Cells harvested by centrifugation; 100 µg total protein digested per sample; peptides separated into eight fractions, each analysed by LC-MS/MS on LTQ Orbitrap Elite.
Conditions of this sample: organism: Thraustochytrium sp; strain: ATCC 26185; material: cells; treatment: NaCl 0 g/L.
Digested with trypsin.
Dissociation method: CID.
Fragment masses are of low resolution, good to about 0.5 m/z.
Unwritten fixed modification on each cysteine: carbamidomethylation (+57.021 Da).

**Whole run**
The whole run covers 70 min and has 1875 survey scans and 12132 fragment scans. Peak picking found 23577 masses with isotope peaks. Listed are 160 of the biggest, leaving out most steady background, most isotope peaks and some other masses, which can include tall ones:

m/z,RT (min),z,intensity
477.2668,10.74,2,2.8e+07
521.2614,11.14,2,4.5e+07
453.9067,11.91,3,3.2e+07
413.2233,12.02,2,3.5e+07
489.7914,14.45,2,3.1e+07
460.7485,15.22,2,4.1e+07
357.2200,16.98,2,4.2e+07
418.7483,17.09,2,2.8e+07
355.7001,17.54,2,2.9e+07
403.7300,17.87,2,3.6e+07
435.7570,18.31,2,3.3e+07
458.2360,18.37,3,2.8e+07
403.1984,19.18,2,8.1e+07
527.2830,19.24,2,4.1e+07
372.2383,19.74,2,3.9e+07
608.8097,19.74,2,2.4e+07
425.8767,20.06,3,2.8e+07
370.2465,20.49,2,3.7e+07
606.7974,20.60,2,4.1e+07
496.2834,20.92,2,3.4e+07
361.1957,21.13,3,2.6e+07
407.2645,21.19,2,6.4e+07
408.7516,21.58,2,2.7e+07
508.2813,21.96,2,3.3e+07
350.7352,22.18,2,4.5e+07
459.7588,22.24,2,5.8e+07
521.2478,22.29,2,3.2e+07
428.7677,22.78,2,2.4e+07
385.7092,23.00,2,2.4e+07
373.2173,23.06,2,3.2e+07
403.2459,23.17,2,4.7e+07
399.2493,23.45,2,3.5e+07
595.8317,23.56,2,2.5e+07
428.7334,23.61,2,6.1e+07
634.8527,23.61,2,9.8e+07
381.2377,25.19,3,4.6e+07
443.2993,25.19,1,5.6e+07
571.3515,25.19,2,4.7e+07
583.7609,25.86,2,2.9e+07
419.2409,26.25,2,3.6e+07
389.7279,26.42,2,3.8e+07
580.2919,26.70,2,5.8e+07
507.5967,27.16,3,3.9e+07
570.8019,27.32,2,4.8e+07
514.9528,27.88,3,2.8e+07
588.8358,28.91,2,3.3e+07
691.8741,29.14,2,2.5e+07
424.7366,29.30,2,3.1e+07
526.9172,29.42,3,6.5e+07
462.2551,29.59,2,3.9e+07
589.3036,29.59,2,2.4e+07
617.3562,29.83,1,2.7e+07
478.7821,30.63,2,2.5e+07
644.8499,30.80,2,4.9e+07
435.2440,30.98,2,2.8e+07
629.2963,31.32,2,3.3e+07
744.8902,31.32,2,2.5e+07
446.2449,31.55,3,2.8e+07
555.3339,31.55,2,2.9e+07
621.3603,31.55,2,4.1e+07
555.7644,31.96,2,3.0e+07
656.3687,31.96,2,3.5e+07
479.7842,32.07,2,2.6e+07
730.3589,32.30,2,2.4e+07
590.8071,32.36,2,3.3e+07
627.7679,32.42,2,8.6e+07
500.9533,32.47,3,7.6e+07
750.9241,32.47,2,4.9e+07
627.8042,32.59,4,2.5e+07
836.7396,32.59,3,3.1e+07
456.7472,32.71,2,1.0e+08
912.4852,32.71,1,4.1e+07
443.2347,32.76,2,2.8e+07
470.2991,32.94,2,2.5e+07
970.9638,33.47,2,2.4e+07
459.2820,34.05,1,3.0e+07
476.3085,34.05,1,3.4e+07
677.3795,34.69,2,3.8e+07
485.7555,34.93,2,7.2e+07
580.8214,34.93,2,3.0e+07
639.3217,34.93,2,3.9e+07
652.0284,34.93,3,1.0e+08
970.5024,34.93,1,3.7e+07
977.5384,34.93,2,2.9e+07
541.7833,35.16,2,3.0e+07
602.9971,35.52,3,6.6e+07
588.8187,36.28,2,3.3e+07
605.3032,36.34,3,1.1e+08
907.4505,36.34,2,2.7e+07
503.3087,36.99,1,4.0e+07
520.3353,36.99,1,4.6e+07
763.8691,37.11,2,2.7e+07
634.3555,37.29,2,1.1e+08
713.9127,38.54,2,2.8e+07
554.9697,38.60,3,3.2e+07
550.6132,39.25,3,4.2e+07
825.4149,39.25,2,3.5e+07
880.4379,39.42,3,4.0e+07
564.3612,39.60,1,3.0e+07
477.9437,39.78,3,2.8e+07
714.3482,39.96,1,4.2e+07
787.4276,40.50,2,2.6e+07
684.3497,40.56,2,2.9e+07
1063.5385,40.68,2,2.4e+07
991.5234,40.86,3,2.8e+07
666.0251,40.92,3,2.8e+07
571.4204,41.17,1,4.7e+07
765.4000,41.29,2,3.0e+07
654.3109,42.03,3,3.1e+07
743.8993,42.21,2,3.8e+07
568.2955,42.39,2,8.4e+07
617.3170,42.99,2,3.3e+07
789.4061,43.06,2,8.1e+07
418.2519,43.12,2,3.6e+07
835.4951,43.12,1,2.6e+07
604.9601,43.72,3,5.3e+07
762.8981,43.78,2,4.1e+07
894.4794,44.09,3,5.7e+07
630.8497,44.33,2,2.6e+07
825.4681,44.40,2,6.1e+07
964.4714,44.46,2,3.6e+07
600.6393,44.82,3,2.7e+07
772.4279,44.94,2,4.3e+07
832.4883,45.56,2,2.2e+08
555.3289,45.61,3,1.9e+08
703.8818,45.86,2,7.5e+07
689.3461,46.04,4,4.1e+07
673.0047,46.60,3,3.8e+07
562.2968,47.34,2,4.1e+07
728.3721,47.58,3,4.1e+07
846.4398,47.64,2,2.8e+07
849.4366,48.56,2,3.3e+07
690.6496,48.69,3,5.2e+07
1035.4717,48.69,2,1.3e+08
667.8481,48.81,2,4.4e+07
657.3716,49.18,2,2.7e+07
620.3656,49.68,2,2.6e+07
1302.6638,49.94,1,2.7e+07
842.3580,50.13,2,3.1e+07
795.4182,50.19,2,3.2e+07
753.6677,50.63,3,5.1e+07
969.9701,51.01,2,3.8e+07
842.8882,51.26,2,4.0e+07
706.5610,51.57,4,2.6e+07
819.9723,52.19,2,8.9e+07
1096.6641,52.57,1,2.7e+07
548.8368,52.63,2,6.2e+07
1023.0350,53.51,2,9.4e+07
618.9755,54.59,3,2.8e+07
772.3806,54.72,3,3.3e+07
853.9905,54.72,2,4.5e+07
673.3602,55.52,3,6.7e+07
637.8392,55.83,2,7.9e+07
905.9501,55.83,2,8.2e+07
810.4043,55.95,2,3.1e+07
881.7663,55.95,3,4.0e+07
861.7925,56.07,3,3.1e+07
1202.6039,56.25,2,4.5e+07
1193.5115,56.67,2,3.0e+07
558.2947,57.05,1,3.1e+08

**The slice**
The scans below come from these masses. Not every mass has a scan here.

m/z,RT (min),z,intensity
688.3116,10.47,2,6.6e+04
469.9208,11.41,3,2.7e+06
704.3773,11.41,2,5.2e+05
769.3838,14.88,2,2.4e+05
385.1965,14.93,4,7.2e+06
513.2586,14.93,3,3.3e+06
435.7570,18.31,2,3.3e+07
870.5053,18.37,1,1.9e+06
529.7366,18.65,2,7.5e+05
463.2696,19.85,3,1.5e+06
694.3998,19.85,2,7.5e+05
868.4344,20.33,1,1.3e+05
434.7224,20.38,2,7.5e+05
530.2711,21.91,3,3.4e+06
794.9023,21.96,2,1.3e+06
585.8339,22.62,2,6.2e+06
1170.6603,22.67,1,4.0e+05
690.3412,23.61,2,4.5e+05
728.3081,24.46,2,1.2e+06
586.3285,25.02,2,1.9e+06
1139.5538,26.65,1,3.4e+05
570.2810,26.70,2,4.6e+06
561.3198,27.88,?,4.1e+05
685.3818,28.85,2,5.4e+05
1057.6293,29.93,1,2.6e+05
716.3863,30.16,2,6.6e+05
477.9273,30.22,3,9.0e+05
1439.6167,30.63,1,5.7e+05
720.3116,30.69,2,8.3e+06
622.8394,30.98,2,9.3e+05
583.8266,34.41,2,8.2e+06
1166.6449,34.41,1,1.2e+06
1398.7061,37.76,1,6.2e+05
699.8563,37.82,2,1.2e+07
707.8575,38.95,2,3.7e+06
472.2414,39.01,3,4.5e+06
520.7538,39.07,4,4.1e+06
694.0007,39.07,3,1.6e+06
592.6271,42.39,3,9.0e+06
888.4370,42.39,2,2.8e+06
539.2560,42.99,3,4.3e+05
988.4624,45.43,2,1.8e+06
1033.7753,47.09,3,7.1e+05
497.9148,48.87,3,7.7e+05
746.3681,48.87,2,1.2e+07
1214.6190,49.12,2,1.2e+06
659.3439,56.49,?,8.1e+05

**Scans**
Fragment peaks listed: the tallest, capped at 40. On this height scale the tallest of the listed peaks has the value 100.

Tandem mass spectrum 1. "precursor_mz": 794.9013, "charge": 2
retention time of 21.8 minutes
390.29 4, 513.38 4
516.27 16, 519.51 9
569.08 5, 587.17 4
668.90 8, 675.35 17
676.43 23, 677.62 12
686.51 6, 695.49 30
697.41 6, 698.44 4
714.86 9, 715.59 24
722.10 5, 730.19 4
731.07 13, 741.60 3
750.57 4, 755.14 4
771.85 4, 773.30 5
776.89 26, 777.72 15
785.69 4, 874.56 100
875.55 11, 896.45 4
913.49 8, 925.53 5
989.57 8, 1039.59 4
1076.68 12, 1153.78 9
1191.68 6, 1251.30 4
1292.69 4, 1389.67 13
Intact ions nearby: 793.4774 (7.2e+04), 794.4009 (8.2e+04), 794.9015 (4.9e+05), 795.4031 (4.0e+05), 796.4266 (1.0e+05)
What each peak is:
- 874.56: y7
- 695.49: y12++
- 715.59: b7
- 676.43: y5
- 731.07: y13++
- 1389.67: y12
- 1076.68: y9
- 677.62: y5 iso1
- 875.55: y7 iso1
- 913.49: b9
- 989.57: y8
- 697.41: b7-H2O
- 686.51: y12-H2O++
- 1191.68: y10
- 722.10: y13-H2O++
- 1292.69: y11
- 896.45: b9-NH3
- 513.38: b5
Leading candidate: KAPTDSDPTPQLYR (prob. 99%)

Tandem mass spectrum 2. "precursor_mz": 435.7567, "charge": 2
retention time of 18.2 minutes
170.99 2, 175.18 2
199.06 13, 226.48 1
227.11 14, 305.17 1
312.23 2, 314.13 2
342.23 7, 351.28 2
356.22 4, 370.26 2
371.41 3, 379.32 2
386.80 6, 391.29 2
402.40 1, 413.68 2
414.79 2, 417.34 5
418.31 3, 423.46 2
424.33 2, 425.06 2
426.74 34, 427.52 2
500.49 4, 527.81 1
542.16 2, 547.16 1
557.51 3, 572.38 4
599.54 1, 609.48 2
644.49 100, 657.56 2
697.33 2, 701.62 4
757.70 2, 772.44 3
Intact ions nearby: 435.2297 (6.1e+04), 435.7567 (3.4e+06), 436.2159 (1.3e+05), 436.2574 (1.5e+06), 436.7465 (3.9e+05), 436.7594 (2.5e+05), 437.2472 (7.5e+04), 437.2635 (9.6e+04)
What each peak is:
- 644.49: y6
- 426.74: parent-H2O++
- 557.51: y5
- 757.70: y7
- 175.18: y1
- 599.54: b6
Leading candidate: IISGEVPR (prob. 99%)

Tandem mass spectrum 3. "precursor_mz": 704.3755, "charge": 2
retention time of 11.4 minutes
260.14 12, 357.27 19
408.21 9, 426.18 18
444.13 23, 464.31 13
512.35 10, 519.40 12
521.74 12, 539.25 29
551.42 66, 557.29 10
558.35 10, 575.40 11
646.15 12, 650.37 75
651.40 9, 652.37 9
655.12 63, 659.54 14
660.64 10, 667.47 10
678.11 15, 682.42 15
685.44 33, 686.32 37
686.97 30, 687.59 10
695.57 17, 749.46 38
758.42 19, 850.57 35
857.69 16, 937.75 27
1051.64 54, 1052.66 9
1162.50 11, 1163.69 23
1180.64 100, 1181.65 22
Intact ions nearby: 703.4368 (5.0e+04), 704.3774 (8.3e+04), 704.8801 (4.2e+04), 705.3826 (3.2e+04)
What each peak is:
- 1180.64: y11
- 650.37: y6
- 551.42: y5
- 655.12: y12++
- 1051.64: y10
- 749.46: y7
- 850.57: y8
- 1163.69: y11-NH3
- 1181.65: y11 iso1
- 357.27: b3
- 758.42: b7
- 695.57: parent-H2O++
- 857.69: b8
- 659.54: b6
- 464.31: y4
- 558.35: b5
- 651.40: y6 iso1
- 1052.66: y10 iso1
Leading candidate: VKENSTVVSTSTR (prob. 99%)

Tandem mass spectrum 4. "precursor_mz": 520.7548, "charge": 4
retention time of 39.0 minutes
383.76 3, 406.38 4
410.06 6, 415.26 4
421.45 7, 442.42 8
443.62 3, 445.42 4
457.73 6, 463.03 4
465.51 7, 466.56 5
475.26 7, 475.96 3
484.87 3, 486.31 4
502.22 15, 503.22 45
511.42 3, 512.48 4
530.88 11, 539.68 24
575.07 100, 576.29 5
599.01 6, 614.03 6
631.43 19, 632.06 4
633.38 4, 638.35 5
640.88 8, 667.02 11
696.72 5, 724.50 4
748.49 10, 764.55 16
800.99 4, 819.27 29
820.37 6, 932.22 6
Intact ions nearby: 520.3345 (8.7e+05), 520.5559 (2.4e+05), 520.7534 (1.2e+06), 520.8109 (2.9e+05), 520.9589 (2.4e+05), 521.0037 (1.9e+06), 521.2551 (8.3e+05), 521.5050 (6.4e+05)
What each peak is:
- 575.07: y10++
- 819.27: b8
- 539.68: y9++
- 631.43: y11++
- 502.22: b10++
- 667.02: y12++
- 748.49: b7
- 820.37: b8 iso1
- 486.31: b5
- 633.38: b6
- 724.50: y13++
Leading candidate: IEGADFDALAQDVATNHHR (prob. 90%)

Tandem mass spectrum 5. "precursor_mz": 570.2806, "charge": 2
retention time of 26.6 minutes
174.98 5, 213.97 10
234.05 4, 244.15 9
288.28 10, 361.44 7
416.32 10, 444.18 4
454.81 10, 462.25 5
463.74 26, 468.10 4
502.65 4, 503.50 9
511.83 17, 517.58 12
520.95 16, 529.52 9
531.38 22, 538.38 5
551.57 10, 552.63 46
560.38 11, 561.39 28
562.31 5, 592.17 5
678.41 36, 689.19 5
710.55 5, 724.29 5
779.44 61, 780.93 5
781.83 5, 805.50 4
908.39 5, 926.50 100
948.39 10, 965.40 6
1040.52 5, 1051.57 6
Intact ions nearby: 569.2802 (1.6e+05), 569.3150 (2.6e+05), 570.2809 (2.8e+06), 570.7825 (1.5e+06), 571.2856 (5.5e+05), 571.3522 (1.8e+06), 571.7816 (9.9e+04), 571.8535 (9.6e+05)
What each peak is:
- 926.50: y7
- 779.44: y6
- 678.41: y5
- 561.39: parent-H2O++
- 463.74: y7++
- 531.38: y4
- 511.83: y8-H2O++
- 520.95: y8++
- 454.81: y7-H2O++
- 948.39: b8-NH3
- 416.32: y3
- 288.28: y2
- 361.44: b3
- 965.40: b8
- 592.17: b5-NH3
- 1040.52: y8
- 462.25: b4
- 724.29: b6
- 444.18: b4-H2O
Leading candidate: VNFTM(ox)DQLR (prob. 99%)

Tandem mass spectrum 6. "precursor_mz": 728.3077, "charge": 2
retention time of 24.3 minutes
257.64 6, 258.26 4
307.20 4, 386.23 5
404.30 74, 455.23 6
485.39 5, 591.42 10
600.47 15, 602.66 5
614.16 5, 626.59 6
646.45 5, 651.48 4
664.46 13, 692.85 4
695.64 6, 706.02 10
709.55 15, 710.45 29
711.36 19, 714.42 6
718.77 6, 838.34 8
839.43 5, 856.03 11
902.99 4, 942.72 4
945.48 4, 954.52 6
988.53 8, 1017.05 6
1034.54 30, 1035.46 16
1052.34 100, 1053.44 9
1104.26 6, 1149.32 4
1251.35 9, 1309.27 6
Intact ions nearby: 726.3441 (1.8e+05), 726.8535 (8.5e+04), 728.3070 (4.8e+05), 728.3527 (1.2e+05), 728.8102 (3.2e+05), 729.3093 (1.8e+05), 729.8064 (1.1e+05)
What each peak is:
- 1052.34: b9
- 404.30: y3
- 600.47: y5
- 856.03: b7
- 1053.44: b9 iso1
- 1251.35: y10
- 838.34: b7-H2O
- 1309.27: b11
- 714.42: y6
- 1104.26: y9
- 839.43: b7-H2O iso1
- 1149.32: b10
- 307.20: y2
Leading candidate: GM(ox)FCETNPVPCK (prob. 99%)

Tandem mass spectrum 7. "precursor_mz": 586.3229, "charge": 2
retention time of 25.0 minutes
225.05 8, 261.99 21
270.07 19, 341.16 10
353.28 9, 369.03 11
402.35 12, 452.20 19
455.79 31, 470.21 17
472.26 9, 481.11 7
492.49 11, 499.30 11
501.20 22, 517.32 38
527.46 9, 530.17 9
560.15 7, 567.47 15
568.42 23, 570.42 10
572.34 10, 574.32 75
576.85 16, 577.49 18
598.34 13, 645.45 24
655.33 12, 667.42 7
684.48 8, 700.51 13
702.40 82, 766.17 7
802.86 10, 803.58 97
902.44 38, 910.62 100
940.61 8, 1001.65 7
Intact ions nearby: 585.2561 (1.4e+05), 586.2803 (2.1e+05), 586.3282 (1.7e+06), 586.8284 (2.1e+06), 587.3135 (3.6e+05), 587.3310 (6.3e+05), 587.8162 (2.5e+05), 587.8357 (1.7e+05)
What each peak is:
- 803.58: y9
- 702.40: y8
- 574.32: y6
- 902.44: y10
- 517.32: y5
- 645.45: y7
- 501.20: y11++
- 452.20: b5-H2O
- 270.07: b3
- 577.49: parent-H2O++
- 470.21: b5
- 598.34: b7
- 655.33: b8
- 402.35: y4
- 369.03: b4
- 499.30: y5-H2O or a6
- 341.16: a4
- 527.46: b6
- 684.48: y8-H2O
- 940.61: b11
- 1001.65: y11
Leading candidate: VAVVTGAGN(deam)GLGR (prob. 95%)

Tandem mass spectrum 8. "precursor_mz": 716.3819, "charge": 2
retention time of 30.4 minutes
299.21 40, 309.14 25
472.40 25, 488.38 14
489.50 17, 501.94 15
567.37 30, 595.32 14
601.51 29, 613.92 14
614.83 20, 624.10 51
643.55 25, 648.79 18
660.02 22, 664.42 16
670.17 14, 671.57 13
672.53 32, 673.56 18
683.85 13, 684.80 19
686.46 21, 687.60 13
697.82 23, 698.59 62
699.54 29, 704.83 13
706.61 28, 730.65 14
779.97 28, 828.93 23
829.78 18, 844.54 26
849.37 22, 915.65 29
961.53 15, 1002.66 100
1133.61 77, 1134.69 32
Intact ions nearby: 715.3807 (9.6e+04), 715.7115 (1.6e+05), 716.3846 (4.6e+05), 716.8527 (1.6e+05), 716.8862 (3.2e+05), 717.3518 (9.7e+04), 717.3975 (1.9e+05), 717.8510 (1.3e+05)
What each peak is:
- 1002.66: y9
- 1133.61: y10
- 624.10: y11++
- 299.21: b3
- 1134.69: y10 iso1
- 567.37: y10++
- 915.65: y8
- 601.51: y5
- 844.54: y7
- 472.40: y4
- 501.94: y9++
Leading candidate: NAIMSAKDEIIAR (prob. 99%)

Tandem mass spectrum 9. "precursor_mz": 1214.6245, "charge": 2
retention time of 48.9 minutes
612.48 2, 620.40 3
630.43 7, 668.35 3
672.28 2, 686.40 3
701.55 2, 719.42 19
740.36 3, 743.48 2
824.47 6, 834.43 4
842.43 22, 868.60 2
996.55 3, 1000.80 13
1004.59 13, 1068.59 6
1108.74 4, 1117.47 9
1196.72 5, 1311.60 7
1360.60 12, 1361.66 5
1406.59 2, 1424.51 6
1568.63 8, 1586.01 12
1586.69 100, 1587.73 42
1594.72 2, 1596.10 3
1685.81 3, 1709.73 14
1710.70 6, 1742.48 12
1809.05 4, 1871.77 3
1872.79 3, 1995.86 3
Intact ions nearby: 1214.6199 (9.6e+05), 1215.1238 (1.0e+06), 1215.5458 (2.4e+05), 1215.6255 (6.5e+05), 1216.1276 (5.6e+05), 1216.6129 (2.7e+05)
What each peak is:
- 1586.69: y15
- 1587.73: y15 iso1
- 842.43: b8
- 719.42: y7
- 1709.73: b16
- 1000.80: y19++
- 1004.59: y10
- 1360.60: y13
- 1742.48: y17
- 1117.47: y11
- 1568.63: y15-H2O
- 1311.60: b12
- 1068.59: b10
- 1424.51: b13
- 1710.70: b16 iso1
- 824.47: b8-H2O
- 1361.66: y13 iso1
- 834.43: y8
- 1809.05: b17
- 620.40: y6
- 1871.77: y18
- 668.35: b6-H2O
- 1872.79: y18 iso1
- 686.40: b6
- 1685.81: y16
- 1406.59: b13-H2O
- 1594.72: b15
- 743.48: b7
Leading candidate: LVTDKEGVPEGWLGLDVGEESAK (prob. 99%)

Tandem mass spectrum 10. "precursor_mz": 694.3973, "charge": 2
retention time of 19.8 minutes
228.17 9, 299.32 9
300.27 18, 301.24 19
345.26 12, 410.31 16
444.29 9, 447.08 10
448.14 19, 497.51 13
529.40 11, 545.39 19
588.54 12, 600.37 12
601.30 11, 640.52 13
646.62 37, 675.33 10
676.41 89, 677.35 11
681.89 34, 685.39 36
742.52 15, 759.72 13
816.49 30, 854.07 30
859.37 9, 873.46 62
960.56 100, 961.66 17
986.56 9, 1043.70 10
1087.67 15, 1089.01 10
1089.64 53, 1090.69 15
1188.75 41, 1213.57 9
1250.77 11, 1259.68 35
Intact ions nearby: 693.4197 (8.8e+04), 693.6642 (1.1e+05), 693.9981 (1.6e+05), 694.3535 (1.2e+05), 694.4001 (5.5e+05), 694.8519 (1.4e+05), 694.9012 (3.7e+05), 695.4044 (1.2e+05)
What each peak is:
- 960.56: y10
- 873.46: y9
- 1089.64: y11
- 1188.75: y12
- 646.62: y6
- 685.39: parent-H2O++
- 1259.68: y13
- 816.49: y8
- 545.39: y5
- 961.66: y10 iso1
- 410.31: b4-H2O
- 1090.69: y11 iso1
- 742.52: b8
- 497.51: b5-H2O
- 759.72: y7
- 345.26: y3
- 1043.70: b11
- 299.32: b3
- 1213.57: b13
- 444.29: y4
Leading candidate: KAVESGGLTTVAVR (prob. 99%)

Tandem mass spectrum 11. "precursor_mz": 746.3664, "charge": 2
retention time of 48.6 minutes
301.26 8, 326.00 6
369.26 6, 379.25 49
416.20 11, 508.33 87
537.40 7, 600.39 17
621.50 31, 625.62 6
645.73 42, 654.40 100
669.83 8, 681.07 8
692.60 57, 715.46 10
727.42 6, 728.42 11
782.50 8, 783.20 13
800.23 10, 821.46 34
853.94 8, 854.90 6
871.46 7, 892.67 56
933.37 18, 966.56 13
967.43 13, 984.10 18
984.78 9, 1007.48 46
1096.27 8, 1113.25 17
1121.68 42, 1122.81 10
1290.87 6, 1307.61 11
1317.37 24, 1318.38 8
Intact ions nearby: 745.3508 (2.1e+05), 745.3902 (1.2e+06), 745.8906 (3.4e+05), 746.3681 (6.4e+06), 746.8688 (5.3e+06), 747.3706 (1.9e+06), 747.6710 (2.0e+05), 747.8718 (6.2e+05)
What each peak is:
- 654.40: y11++
- 508.33: y4
- 692.60: y6
- 892.67: y8
- 379.25: y3
- 1007.48: y9
- 1121.68: y10
- 821.46: y7
- 621.50: y5
- 600.39: b5
- 967.43: b9-NH3
- 783.20: b7-NH3
- 966.56: b9-H2O
- 1307.61: y11
- 800.23: b7
- 1122.81: y10 iso1
- 681.07: y12-H2O++
- 782.50: b7-H2O
- 871.46: b8
Leading candidate: IAWNDAEAIEGFR (prob. 99%)

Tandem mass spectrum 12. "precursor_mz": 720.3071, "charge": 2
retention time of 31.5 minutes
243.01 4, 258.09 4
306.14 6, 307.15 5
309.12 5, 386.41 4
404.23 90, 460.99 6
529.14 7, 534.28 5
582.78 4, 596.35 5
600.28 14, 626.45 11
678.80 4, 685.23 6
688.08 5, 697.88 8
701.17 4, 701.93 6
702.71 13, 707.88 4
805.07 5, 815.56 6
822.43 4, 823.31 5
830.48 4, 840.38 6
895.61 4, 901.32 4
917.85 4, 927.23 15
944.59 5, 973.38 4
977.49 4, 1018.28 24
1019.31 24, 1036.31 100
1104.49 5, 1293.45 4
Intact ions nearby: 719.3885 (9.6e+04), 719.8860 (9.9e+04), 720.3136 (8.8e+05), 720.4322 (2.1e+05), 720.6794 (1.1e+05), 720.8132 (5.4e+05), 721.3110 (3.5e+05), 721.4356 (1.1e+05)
Relative to scan 6, the neutral mass is about 16.00 Da lighter. Recurring here: scan 6's y3, y5 and y9. Shifted by that mass: scan 6's b7 to 840.38, b9 to 1036.31, b11 to 1293.45.
What each peak is:
- 1036.31: b9
- 404.23: y3
- 1019.31: b9-NH3
- 1018.28: b9-H2O
- 600.28: y5
- 626.45: y10++
- 840.38: b7
- 815.56: y7
- 823.31: b7-NH3
- 1104.49: y9
- 944.59: y8
- 822.43: b7-H2O
- 1293.45: b11
Leading candidate: GMFCETNPVPCK (prob. 99%)

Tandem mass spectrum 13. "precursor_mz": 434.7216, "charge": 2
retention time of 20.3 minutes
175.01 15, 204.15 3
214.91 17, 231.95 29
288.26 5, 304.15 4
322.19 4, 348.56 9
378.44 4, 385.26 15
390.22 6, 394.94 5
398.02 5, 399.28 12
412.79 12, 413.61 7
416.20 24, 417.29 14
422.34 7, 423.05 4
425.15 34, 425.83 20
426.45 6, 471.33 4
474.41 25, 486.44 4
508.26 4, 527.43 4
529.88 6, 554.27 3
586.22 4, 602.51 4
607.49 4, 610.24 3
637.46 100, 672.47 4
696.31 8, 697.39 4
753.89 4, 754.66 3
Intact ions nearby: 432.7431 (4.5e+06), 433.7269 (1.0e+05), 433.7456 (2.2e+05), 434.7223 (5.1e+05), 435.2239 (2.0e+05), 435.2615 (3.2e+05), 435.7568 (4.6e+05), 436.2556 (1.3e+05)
What each peak is:
- 637.46: y5
- 231.95: b2
- 474.41: y4
- 425.83: parent-H2O++
- 175.01: y1
- 399.28: y6++
- 288.26: y2
- 204.15: a2
Leading candidate: ACYSVLR (prob. 95%)

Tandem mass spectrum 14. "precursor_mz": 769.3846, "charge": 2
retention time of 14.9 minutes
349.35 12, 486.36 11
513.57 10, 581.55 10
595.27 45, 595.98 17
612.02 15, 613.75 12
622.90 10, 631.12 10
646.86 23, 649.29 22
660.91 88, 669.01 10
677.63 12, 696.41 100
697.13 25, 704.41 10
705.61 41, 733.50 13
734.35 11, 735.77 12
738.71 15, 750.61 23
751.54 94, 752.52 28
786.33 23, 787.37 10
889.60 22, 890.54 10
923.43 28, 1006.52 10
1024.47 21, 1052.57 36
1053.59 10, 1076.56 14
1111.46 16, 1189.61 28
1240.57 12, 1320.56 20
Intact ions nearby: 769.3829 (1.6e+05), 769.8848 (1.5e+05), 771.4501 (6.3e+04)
What each peak is:
- 696.41: b12++
- 660.91: b11++
- 595.27: b10++
- 1052.57: b9
- 923.43: y7
- 1189.61: b10
- 786.33: y6
- 889.60: b8
- 649.29: y5
- 1024.47: y8
- 1320.56: b11
- 1111.46: y9
- 1240.57: y10
- 486.36: y4 or a5
- 787.37: y6 iso1
- 890.54: b8 iso1
- 1053.59: b9 iso1
Leading candidate: ALLESTHHYHMAK (prob. 99%)

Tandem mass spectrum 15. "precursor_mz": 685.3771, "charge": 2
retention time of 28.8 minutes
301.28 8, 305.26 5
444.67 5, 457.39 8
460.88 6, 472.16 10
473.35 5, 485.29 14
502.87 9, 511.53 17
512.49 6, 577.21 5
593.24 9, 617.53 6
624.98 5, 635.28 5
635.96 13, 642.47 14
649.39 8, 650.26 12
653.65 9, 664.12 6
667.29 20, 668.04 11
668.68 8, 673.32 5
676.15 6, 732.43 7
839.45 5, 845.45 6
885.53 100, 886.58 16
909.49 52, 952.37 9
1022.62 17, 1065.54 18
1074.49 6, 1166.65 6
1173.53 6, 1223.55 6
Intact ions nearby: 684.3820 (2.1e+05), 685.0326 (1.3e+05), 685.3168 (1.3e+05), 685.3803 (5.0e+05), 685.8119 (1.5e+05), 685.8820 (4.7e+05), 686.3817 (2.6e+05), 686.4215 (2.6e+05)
What each peak is:
- 885.53: y8
- 1065.54: b9
- 1022.62: y9
- 886.58: y8 iso1
- 485.29: b4
- 642.47: y6-NH3
- 650.26: y11++
- 502.87: y9-H2O++
- 593.24: y10++
- 952.37: b8
- 457.39: a4
- 1223.55: b11
- 1166.65: b10
- 305.26: y3
- 839.45: b7
Leading candidate: ALYHPEQIITGK (prob. 99%)

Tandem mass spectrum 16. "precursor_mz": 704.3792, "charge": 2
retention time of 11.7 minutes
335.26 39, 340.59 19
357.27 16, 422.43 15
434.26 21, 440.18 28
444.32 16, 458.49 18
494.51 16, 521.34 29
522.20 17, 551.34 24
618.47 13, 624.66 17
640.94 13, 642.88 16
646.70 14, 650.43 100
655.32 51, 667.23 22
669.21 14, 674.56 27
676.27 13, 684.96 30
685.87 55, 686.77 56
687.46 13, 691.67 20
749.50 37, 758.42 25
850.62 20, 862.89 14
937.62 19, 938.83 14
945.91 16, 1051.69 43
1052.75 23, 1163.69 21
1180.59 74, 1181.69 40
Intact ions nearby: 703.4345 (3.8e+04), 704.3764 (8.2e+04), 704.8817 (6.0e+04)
The same precursor as scan 3 and at about the same time. Shared peaks include that scan's b7, y5, y6, y7, y8, y10, y11 and y12++.
What each peak is:
- 650.43: y6
- 1180.59: y11
- 655.32: y12++
- 1051.69: y10
- 1181.69: y11 iso1
- 749.50: y7
- 758.42: b7
- 551.34: y5
- 1052.75: y10 iso1
- 1163.69: y11-NH3
- 850.62: y8
- 937.62: y9
- 357.27: b3
Leading candidate: VKENSTVVSTSTR (prob. 99%)

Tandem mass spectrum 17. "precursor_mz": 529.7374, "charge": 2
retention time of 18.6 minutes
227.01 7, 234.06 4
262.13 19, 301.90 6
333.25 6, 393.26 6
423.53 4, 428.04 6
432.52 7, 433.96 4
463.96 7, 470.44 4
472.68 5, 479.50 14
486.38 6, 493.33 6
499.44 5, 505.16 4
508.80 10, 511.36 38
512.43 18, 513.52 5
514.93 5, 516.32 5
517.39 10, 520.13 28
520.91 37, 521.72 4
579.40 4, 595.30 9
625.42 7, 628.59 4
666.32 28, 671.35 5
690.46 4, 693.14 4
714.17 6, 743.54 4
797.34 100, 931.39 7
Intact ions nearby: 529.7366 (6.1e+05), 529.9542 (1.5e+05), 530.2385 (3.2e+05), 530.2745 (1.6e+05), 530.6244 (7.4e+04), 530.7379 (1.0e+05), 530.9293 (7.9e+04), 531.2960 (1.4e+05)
What each peak is:
- 797.34: y7
- 520.91: parent-H2O++
- 666.32: y6
- 262.13: b2
- 479.50: y8++
- 595.30: y5
- 333.25: y3
- 393.26: b3
- 234.06: a2
Leading candidate: TCMAYVGEK (prob. 99%)

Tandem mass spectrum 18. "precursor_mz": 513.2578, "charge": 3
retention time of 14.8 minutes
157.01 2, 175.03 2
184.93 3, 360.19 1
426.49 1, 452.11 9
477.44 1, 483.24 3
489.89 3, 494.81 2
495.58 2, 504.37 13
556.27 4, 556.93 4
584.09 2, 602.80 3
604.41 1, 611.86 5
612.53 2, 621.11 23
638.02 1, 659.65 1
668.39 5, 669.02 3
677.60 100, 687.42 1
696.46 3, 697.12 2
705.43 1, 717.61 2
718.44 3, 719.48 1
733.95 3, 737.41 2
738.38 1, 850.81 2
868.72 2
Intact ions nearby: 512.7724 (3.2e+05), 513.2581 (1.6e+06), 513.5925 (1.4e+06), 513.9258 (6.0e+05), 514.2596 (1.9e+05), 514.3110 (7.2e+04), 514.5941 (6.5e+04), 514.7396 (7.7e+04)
What each peak is:
- 677.60: y11++
- 621.11: y10++
- 452.11: y11+++
- 611.86: y10-H2O++
- 668.39: y11-H2O++
- 556.27: y9++
- 696.46: b12++
- 489.89: y12+++
- 733.95: y12++
- 157.01: a2
Leading candidate: ALLESTHHYHMAK (prob. 98%)

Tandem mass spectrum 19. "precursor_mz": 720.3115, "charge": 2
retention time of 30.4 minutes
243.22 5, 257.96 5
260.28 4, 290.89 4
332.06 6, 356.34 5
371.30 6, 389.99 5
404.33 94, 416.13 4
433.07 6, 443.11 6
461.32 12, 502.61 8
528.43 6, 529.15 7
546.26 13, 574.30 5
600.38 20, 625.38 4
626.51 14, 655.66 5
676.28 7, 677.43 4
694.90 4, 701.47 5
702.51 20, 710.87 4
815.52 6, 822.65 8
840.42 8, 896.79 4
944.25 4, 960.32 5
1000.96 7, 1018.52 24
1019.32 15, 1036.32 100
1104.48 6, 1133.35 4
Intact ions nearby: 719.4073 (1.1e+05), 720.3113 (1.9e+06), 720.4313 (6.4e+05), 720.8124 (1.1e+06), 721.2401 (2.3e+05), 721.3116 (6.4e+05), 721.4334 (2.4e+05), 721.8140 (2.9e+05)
Same precursor as scan 12. Recurring here: scan 12's b7, b9, y3, y5, y7, y9 and y10++.
What each peak is:
- 1036.32: b9
- 404.33: y3
- 1018.52: b9-H2O
- 600.38: y5
- 626.51: y10++
- 840.42: b7
- 1104.48: y9
- 815.52: y7
- 625.38: b5
Leading candidate: GMFCETNPVPCK (prob. 99%)

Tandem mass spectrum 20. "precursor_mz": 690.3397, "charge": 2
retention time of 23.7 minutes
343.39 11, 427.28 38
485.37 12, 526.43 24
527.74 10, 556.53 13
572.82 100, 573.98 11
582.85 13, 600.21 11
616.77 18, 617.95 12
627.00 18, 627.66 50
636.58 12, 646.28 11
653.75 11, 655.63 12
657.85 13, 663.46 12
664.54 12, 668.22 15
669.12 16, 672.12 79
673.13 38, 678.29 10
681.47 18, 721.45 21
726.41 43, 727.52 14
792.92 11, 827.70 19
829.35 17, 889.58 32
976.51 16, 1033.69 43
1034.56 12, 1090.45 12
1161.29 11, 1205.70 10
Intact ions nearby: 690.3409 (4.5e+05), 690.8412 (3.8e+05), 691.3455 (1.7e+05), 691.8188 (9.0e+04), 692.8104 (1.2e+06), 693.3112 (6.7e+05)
What each peak is: none made
Leading candidate: unassigned

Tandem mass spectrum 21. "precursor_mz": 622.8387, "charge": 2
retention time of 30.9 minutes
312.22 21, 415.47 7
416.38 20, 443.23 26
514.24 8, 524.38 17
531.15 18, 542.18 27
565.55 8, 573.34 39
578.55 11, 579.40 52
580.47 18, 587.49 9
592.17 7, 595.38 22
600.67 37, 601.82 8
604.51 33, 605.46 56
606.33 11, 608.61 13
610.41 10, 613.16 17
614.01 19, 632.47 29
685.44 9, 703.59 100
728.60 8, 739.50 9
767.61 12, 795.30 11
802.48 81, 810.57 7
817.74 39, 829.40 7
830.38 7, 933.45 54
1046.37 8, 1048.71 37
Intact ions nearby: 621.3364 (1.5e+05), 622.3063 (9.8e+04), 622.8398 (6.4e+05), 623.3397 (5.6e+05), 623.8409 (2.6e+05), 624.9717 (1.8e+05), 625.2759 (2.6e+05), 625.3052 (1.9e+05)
What each peak is:
- 703.59: y7
- 802.48: y8
- 933.45: y9
- 632.47: y6
- 542.18: b5
- 443.23: b4
- 595.38: b6-H2O
- 312.22: b3
- 416.38: y4
- 614.01: parent-H2O++
- 531.15: y5
- 613.16: b6
- 524.38: b5-H2O
- 685.44: y7-H2O
- 514.24: a5 or y5-NH3
- 1046.37: y10
- 829.40: b8
Leading candidate: TPIMVATDVAAR (prob. 99%)

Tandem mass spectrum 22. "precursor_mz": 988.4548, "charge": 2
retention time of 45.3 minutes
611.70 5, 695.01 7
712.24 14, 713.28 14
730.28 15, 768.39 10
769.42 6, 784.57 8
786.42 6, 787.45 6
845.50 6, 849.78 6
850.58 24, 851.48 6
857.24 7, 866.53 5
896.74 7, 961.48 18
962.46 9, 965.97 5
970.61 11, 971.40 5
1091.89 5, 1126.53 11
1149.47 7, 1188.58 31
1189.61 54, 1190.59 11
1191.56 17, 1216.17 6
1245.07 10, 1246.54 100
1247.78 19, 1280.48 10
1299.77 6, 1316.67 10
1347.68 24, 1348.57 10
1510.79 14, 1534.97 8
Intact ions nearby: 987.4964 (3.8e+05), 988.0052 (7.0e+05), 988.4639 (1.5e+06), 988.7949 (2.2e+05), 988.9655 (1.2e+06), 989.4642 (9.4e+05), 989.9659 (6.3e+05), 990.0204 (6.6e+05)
What each peak is:
- 1246.54: y12
- 1347.68: y13
- 850.58: y8
- 961.48: y9-H2O
- 730.28: b6
- 713.28: b6-NH3
- 712.24: b6-H2O
- 1510.79: y14
- 1126.53: b10
- 1348.57: y13 iso1
- 962.46: y9-H2O iso1
- 1149.47: y11
- 851.48: y8 iso1
Leading candidate: NMGYYTPGIEPSFSGEVK (prob. 90%)

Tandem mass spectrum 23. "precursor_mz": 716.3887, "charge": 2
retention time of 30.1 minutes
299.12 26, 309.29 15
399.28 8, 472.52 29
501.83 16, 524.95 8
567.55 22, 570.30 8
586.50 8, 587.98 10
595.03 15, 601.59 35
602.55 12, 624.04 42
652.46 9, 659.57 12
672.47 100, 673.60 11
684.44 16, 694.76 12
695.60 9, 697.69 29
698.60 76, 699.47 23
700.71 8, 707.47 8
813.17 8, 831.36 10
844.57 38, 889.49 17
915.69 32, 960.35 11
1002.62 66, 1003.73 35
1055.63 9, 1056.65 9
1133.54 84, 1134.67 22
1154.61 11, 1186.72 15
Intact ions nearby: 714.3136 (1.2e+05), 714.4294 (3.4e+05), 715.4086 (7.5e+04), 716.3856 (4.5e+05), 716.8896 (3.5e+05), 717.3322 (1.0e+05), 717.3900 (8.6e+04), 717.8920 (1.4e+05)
Same precursor as scan 8 and at about the same time. Recurring here: that scan's y5, y7, y8, y9, y9++, y10, y10++ and y11++.
What each peak is:
- 1133.54: y10
- 1002.62: y9
- 624.04: y11++
- 844.57: y7
- 1003.73: y9 iso1
- 601.59: y5
- 915.69: y8
- 472.52: y4
- 299.12: b3
- 567.55: y10++
- 1134.67: y10 iso1
- 501.83: y9++
- 1186.72: b11
- 659.57: y12++
- 602.55: y5 iso1
- 960.35: b9
- 831.36: b8
- 1056.65: b10-NH3
- 1055.63: b10-H2O
- 570.30: b6-H2O
- 707.47: parent-H2O++
Leading candidate: NAIMSAKDEIIAR (prob. 99%)

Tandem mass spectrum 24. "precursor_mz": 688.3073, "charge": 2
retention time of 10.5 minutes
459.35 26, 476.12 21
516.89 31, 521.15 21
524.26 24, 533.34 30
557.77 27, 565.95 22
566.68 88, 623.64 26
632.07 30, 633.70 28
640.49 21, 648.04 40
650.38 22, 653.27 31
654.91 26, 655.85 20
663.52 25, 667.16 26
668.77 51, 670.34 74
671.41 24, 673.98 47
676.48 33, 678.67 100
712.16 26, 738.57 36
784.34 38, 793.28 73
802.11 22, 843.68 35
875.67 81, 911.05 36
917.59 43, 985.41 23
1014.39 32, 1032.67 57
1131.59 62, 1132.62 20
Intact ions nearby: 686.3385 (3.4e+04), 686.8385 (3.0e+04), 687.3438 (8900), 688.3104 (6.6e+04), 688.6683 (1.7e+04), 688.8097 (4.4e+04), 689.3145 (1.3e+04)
What each peak is:
- 566.68: y10++
- 670.34: y6
- 1131.59: y10
- 1032.67: y9
- 917.59: y8
- 1014.39: b9
- 516.89: y9++
- 533.34: y5
- 632.07: y11++
- 459.35: b4
- 671.41: y6 iso1
- 476.12: y4
- 1132.62: y10 iso1
Leading candidate: IMVDCSHGNSQK (prob. 99%)

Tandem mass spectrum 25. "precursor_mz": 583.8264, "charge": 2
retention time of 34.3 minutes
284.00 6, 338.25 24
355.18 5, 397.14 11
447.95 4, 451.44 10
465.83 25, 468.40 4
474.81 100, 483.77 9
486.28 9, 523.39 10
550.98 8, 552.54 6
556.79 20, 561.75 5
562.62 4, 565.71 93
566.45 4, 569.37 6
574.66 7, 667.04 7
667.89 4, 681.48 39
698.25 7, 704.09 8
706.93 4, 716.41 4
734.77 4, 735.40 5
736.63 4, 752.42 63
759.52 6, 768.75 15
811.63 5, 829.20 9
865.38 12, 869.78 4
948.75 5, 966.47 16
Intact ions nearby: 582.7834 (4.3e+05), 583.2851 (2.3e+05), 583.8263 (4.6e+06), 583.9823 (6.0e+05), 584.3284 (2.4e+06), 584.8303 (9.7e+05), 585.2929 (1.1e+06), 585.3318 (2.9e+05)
What each peak is:
- 474.81: y8-H2O++
- 752.42: y6
- 681.48: y5
- 338.25: y2
- 966.47: y8
- 865.38: y7
- 397.14: b4-H2O
- 451.44: y3
- 486.28: b5
- 483.77: y8++
- 698.25: b7-H2O
- 569.37: b6-H2O
- 811.63: b8-H2O
- 735.40: y6-NH3
- 716.41: b7
- 468.40: b5-H2O
Leading candidate: ISTIATELYR (prob. 99%)

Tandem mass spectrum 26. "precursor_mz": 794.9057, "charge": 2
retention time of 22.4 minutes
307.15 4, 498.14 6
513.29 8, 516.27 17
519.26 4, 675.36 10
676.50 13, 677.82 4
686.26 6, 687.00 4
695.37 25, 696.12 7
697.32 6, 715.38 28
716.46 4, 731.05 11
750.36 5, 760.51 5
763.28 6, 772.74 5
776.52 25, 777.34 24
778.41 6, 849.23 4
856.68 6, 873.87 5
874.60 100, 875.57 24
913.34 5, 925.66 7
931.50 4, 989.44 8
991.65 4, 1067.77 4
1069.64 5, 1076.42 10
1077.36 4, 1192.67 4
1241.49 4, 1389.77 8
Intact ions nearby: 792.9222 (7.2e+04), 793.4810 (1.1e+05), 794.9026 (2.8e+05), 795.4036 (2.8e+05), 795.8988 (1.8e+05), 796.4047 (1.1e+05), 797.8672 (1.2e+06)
The same precursor as scan 1. The peaks in common include that scan's b9, y5, y7, y8, y9, y12, y12++ and y13++.
What each peak is:
- 874.60: y7
- 715.38: b7
- 695.37: y12++
- 875.57: y7 iso1
- 676.50: y5
- 731.05: y13++
- 1076.42: y9
- 989.44: y8
- 1389.77: y12
- 513.29: b5
- 856.68: y7-H2O
- 913.34: b9
- 760.51: y6-NH3
- 1077.36: y9 iso1
- 716.46: b7 iso1
Leading candidate: KAPTDSDPTPQLYR (prob. 99%)

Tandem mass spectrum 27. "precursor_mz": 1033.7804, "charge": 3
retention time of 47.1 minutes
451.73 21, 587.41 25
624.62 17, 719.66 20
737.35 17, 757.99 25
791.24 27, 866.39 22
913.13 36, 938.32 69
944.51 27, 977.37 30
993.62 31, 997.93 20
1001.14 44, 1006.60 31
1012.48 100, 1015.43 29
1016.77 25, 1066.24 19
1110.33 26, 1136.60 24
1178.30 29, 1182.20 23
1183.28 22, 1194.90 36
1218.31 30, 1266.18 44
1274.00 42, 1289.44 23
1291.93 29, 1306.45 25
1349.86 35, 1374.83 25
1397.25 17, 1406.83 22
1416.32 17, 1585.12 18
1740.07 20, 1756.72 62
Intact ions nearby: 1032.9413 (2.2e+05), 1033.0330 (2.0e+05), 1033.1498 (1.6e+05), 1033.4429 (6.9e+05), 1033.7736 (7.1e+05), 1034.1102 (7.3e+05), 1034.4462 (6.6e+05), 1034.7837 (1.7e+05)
What each peak is:
- 938.32: y25+++
- 1274.00: b23++
- 1218.31: y21++
- 1291.93: y22++
- 1110.33: y19++
- 757.99: y13++
- 1289.44: b12-H2O
- 1182.20: b21++
- 1406.83: y25++
- 866.39: y7
- 1066.24: y18++
- 737.35: y6
Leading candidate: WTDGGFGCSSHN(deam)YDGDM(ox)LTDELAQIHR (prob. 40%); WTDGGFGCSSHNYDGDM(ox)LTDELAQIHR at M+1 (prob. 35%); something else (prob. 25%)
The extra dalton could be deamidation or an isotope peak.

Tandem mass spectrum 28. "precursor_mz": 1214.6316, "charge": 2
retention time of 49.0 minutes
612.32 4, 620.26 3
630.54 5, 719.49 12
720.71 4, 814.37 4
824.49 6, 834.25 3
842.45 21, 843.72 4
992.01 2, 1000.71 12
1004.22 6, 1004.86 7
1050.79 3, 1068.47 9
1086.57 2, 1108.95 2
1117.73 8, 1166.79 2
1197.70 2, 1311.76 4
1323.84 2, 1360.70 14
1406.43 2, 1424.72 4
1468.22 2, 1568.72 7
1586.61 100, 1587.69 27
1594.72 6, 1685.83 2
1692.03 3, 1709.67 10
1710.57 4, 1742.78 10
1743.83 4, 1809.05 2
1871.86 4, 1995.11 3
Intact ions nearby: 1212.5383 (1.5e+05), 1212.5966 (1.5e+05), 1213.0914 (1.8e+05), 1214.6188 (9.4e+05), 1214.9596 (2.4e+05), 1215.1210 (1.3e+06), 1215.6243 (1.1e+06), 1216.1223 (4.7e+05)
The same precursor as scan 9 and at about the same time. Recurring here: that scan's y10, y11, y13, y15, y16, y17, y18 and y19++.
What each peak is:
- 1586.61: y15
- 1587.69: y15 iso1
- 842.45: b8
- 1360.70: y13
- 1000.71: y19++
- 719.49: y7
- 1709.67: b16
- 1742.78: y17
- 1068.47: b10
- 1117.73: y11
- 1568.72: y15-H2O
- 824.49: b8-H2O
- 1004.22: y10
- 1594.72: b15
- 1424.72: b13
- 1743.83: y17 iso1
- 1871.86: y18
- 843.72: y16++
- 1311.76: b12
- 814.37: a8
- 1710.57: b16 iso1
- 620.26: y6
- 1995.11: b19
- 834.25: y8
- 1685.83: y16
- 1809.05: b17
Leading candidate: LVTDKEGVPEGWLGLDVGEESAK (prob. 90%)

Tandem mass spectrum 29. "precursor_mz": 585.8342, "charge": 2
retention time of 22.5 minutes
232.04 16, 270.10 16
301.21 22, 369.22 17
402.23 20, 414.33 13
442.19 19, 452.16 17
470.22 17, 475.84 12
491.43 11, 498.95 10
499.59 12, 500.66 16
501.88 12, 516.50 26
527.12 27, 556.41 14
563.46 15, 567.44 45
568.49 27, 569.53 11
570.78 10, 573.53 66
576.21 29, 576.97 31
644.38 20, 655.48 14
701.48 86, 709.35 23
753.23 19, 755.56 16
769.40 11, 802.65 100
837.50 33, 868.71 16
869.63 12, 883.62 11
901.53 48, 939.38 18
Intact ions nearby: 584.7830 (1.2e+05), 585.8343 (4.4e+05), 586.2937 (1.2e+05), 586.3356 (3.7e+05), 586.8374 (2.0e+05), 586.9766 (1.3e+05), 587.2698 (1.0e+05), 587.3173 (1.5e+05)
Relative to scan 7, the neutral mass is about 0.98 Da lighter. Recurring here: that scan's b3, b4, b5, b8 and y4.
What each peak is:
- 802.65: y9
- 701.48: y8
- 573.53: y6
- 901.53: y10
- 576.97: parent-H2O++
- 516.50: y5
- 402.23: y4
- 644.38: y7
- 442.19: a5 or y10-H2O++
- 939.38: b11
- 452.16: b5-H2O
- 369.22: b4
- 470.22: b5
- 270.10: b3
- 232.04: y2
- 655.48: b8
- 769.40: b9
Leading candidate: VAVVTGAGNGLGR (prob. 99%)

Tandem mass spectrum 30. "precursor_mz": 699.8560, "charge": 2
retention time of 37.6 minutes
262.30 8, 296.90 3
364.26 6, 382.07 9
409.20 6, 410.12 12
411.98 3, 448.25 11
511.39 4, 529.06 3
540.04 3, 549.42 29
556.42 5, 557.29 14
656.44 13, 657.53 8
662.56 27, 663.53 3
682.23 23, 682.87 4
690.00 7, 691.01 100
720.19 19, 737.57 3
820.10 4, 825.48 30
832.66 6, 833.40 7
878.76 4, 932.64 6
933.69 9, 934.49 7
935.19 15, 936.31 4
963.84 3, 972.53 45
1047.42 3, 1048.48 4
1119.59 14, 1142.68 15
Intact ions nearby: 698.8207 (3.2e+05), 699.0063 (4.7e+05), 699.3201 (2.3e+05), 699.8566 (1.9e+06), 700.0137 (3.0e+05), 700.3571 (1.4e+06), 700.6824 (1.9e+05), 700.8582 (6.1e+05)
What each peak is:
- 691.01: parent-H2O++
- 972.53: y8
- 825.48: y7
- 549.42: y5
- 662.56: y6
- 1142.68: y10
- 1119.59: b10-H2O
- 557.29: b5-NH3
- 448.25: y4
- 933.69: b8-H2O
- 262.30: y2
- 409.20: b4-H2O
- 832.66: b7-H2O
- 556.42: b5-H2O
- 737.57: b6
- 663.53: y6 iso1
Leading candidate: QQGIFYITGESR (prob. 99%)

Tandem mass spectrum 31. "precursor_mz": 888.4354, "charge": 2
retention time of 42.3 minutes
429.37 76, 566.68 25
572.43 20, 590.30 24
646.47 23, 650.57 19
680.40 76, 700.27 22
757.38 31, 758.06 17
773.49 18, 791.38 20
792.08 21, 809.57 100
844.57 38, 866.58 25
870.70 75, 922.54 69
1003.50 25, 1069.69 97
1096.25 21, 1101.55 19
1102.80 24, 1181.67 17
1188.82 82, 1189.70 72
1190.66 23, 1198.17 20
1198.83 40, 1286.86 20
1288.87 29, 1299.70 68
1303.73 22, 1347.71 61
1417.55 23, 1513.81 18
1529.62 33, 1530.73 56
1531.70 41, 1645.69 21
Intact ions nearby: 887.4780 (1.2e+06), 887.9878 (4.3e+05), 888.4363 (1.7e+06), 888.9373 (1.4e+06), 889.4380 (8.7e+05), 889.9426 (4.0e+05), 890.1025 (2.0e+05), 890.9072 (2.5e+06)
What each peak is:
- 809.57: y8
- 1069.69: y10
- 680.40: y7
- 429.37: y5
- 922.54: y9
- 1299.70: y12
- 1347.71: b11
- 1198.83: y11
- 757.38: y14++
- 700.27: y13++
- 650.57: y12++
- 1513.81: y14
- 1181.67: y11-NH3
Leading candidate: VYDVTEFLENHPGGAK (prob. 99%)

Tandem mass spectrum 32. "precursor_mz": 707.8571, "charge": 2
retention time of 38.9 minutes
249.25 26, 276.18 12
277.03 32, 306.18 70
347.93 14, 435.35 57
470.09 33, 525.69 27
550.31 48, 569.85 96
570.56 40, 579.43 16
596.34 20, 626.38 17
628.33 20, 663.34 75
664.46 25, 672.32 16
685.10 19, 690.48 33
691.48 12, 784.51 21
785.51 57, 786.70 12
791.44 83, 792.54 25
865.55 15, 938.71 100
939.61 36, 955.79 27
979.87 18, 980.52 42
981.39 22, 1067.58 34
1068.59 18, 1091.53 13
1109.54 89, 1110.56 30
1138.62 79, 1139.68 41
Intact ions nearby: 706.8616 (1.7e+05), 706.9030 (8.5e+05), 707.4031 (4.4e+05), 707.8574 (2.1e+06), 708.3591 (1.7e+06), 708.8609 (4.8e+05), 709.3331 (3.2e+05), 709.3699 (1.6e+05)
What each peak is:
- 569.85: y9++
- 1109.54: b9
- 791.44: y6
- 1138.62: y9
- 663.34: y5
- 306.18: y2
- 435.35: y3
- 550.31: y4
- 980.52: b8
- 1139.68: y9 iso1
- 1067.58: y8
- 470.09: y7++
- 277.03: b2
- 1110.56: b9 iso1
- 249.25: a2
- 664.46: y5 iso1
- 792.54: y6 iso1
- 981.39: b8 iso1
- 596.34: a5
- 1068.59: y8 iso1
- 626.38: y10++
- 865.55: b7
- 1091.53: b9-H2O
Leading candidate: YLAEFKLDEMR (prob. 99%)

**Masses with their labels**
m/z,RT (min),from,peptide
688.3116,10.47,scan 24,IMVDCSHGNSQK
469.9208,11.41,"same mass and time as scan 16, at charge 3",VKENSTVVSTSTR
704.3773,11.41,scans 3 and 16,VKENSTVVSTSTR
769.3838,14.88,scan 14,ALLESTHHYHMAK
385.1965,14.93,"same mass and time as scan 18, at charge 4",ALLESTHHYHMAK
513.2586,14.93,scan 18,ALLESTHHYHMAK
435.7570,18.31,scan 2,IISGEVPR
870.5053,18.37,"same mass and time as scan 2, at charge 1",IISGEVPR
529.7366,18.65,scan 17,TCMAYVGEK
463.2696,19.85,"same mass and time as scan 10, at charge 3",KAVESGGLTTVAVR
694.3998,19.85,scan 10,KAVESGGLTTVAVR
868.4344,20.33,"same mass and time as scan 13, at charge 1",ACYSVLR
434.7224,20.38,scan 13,ACYSVLR
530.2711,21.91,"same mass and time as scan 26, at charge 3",KAPTDSDPTPQLYR
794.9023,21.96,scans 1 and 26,KAPTDSDPTPQLYR
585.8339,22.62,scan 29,VAVVTGAGNGLGR
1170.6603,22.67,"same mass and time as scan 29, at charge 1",VAVVTGAGNGLGR
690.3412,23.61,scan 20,unknown
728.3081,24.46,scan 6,GM(ox)FCETNPVPCK
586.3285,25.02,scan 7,VAVVTGAGN(deam)GLGR
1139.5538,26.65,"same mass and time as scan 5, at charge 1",VNFTM(ox)DQLR
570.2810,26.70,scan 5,VNFTM(ox)DQLR
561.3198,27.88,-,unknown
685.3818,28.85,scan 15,ALYHPEQIITGK
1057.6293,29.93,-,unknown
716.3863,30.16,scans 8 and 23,NAIMSAKDEIIAR
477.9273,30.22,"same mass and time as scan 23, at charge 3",NAIMSAKDEIIAR
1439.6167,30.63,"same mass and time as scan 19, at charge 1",GMFCETNPVPCK
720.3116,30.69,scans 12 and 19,GMFCETNPVPCK
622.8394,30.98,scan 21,TPIMVATDVAAR
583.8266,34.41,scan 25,ISTIATELYR
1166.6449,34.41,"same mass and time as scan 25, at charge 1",ISTIATELYR
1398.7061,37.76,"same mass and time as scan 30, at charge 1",QQGIFYITGESR
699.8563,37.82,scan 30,QQGIFYITGESR
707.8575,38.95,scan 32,YLAEFKLDEMR
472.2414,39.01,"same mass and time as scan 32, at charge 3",YLAEFKLDEMR
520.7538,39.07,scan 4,IEGADFDALAQDVATNHHR
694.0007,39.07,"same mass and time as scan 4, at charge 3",IEGADFDALAQDVATNHHR
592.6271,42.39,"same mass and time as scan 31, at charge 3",VYDVTEFLENHPGGAK
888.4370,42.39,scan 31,VYDVTEFLENHPGGAK
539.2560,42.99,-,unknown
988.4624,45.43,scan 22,NMGYYTPGIEPSFSGEVK
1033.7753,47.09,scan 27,WTDGGFGCSSHN(deam)YDGDM(ox)LTDELAQIHR (only a guess)
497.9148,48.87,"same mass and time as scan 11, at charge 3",IAWNDAEAIEGFR
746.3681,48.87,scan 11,IAWNDAEAIEGFR
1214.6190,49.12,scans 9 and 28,LVTDKEGVPEGWLGLDVGEESAK
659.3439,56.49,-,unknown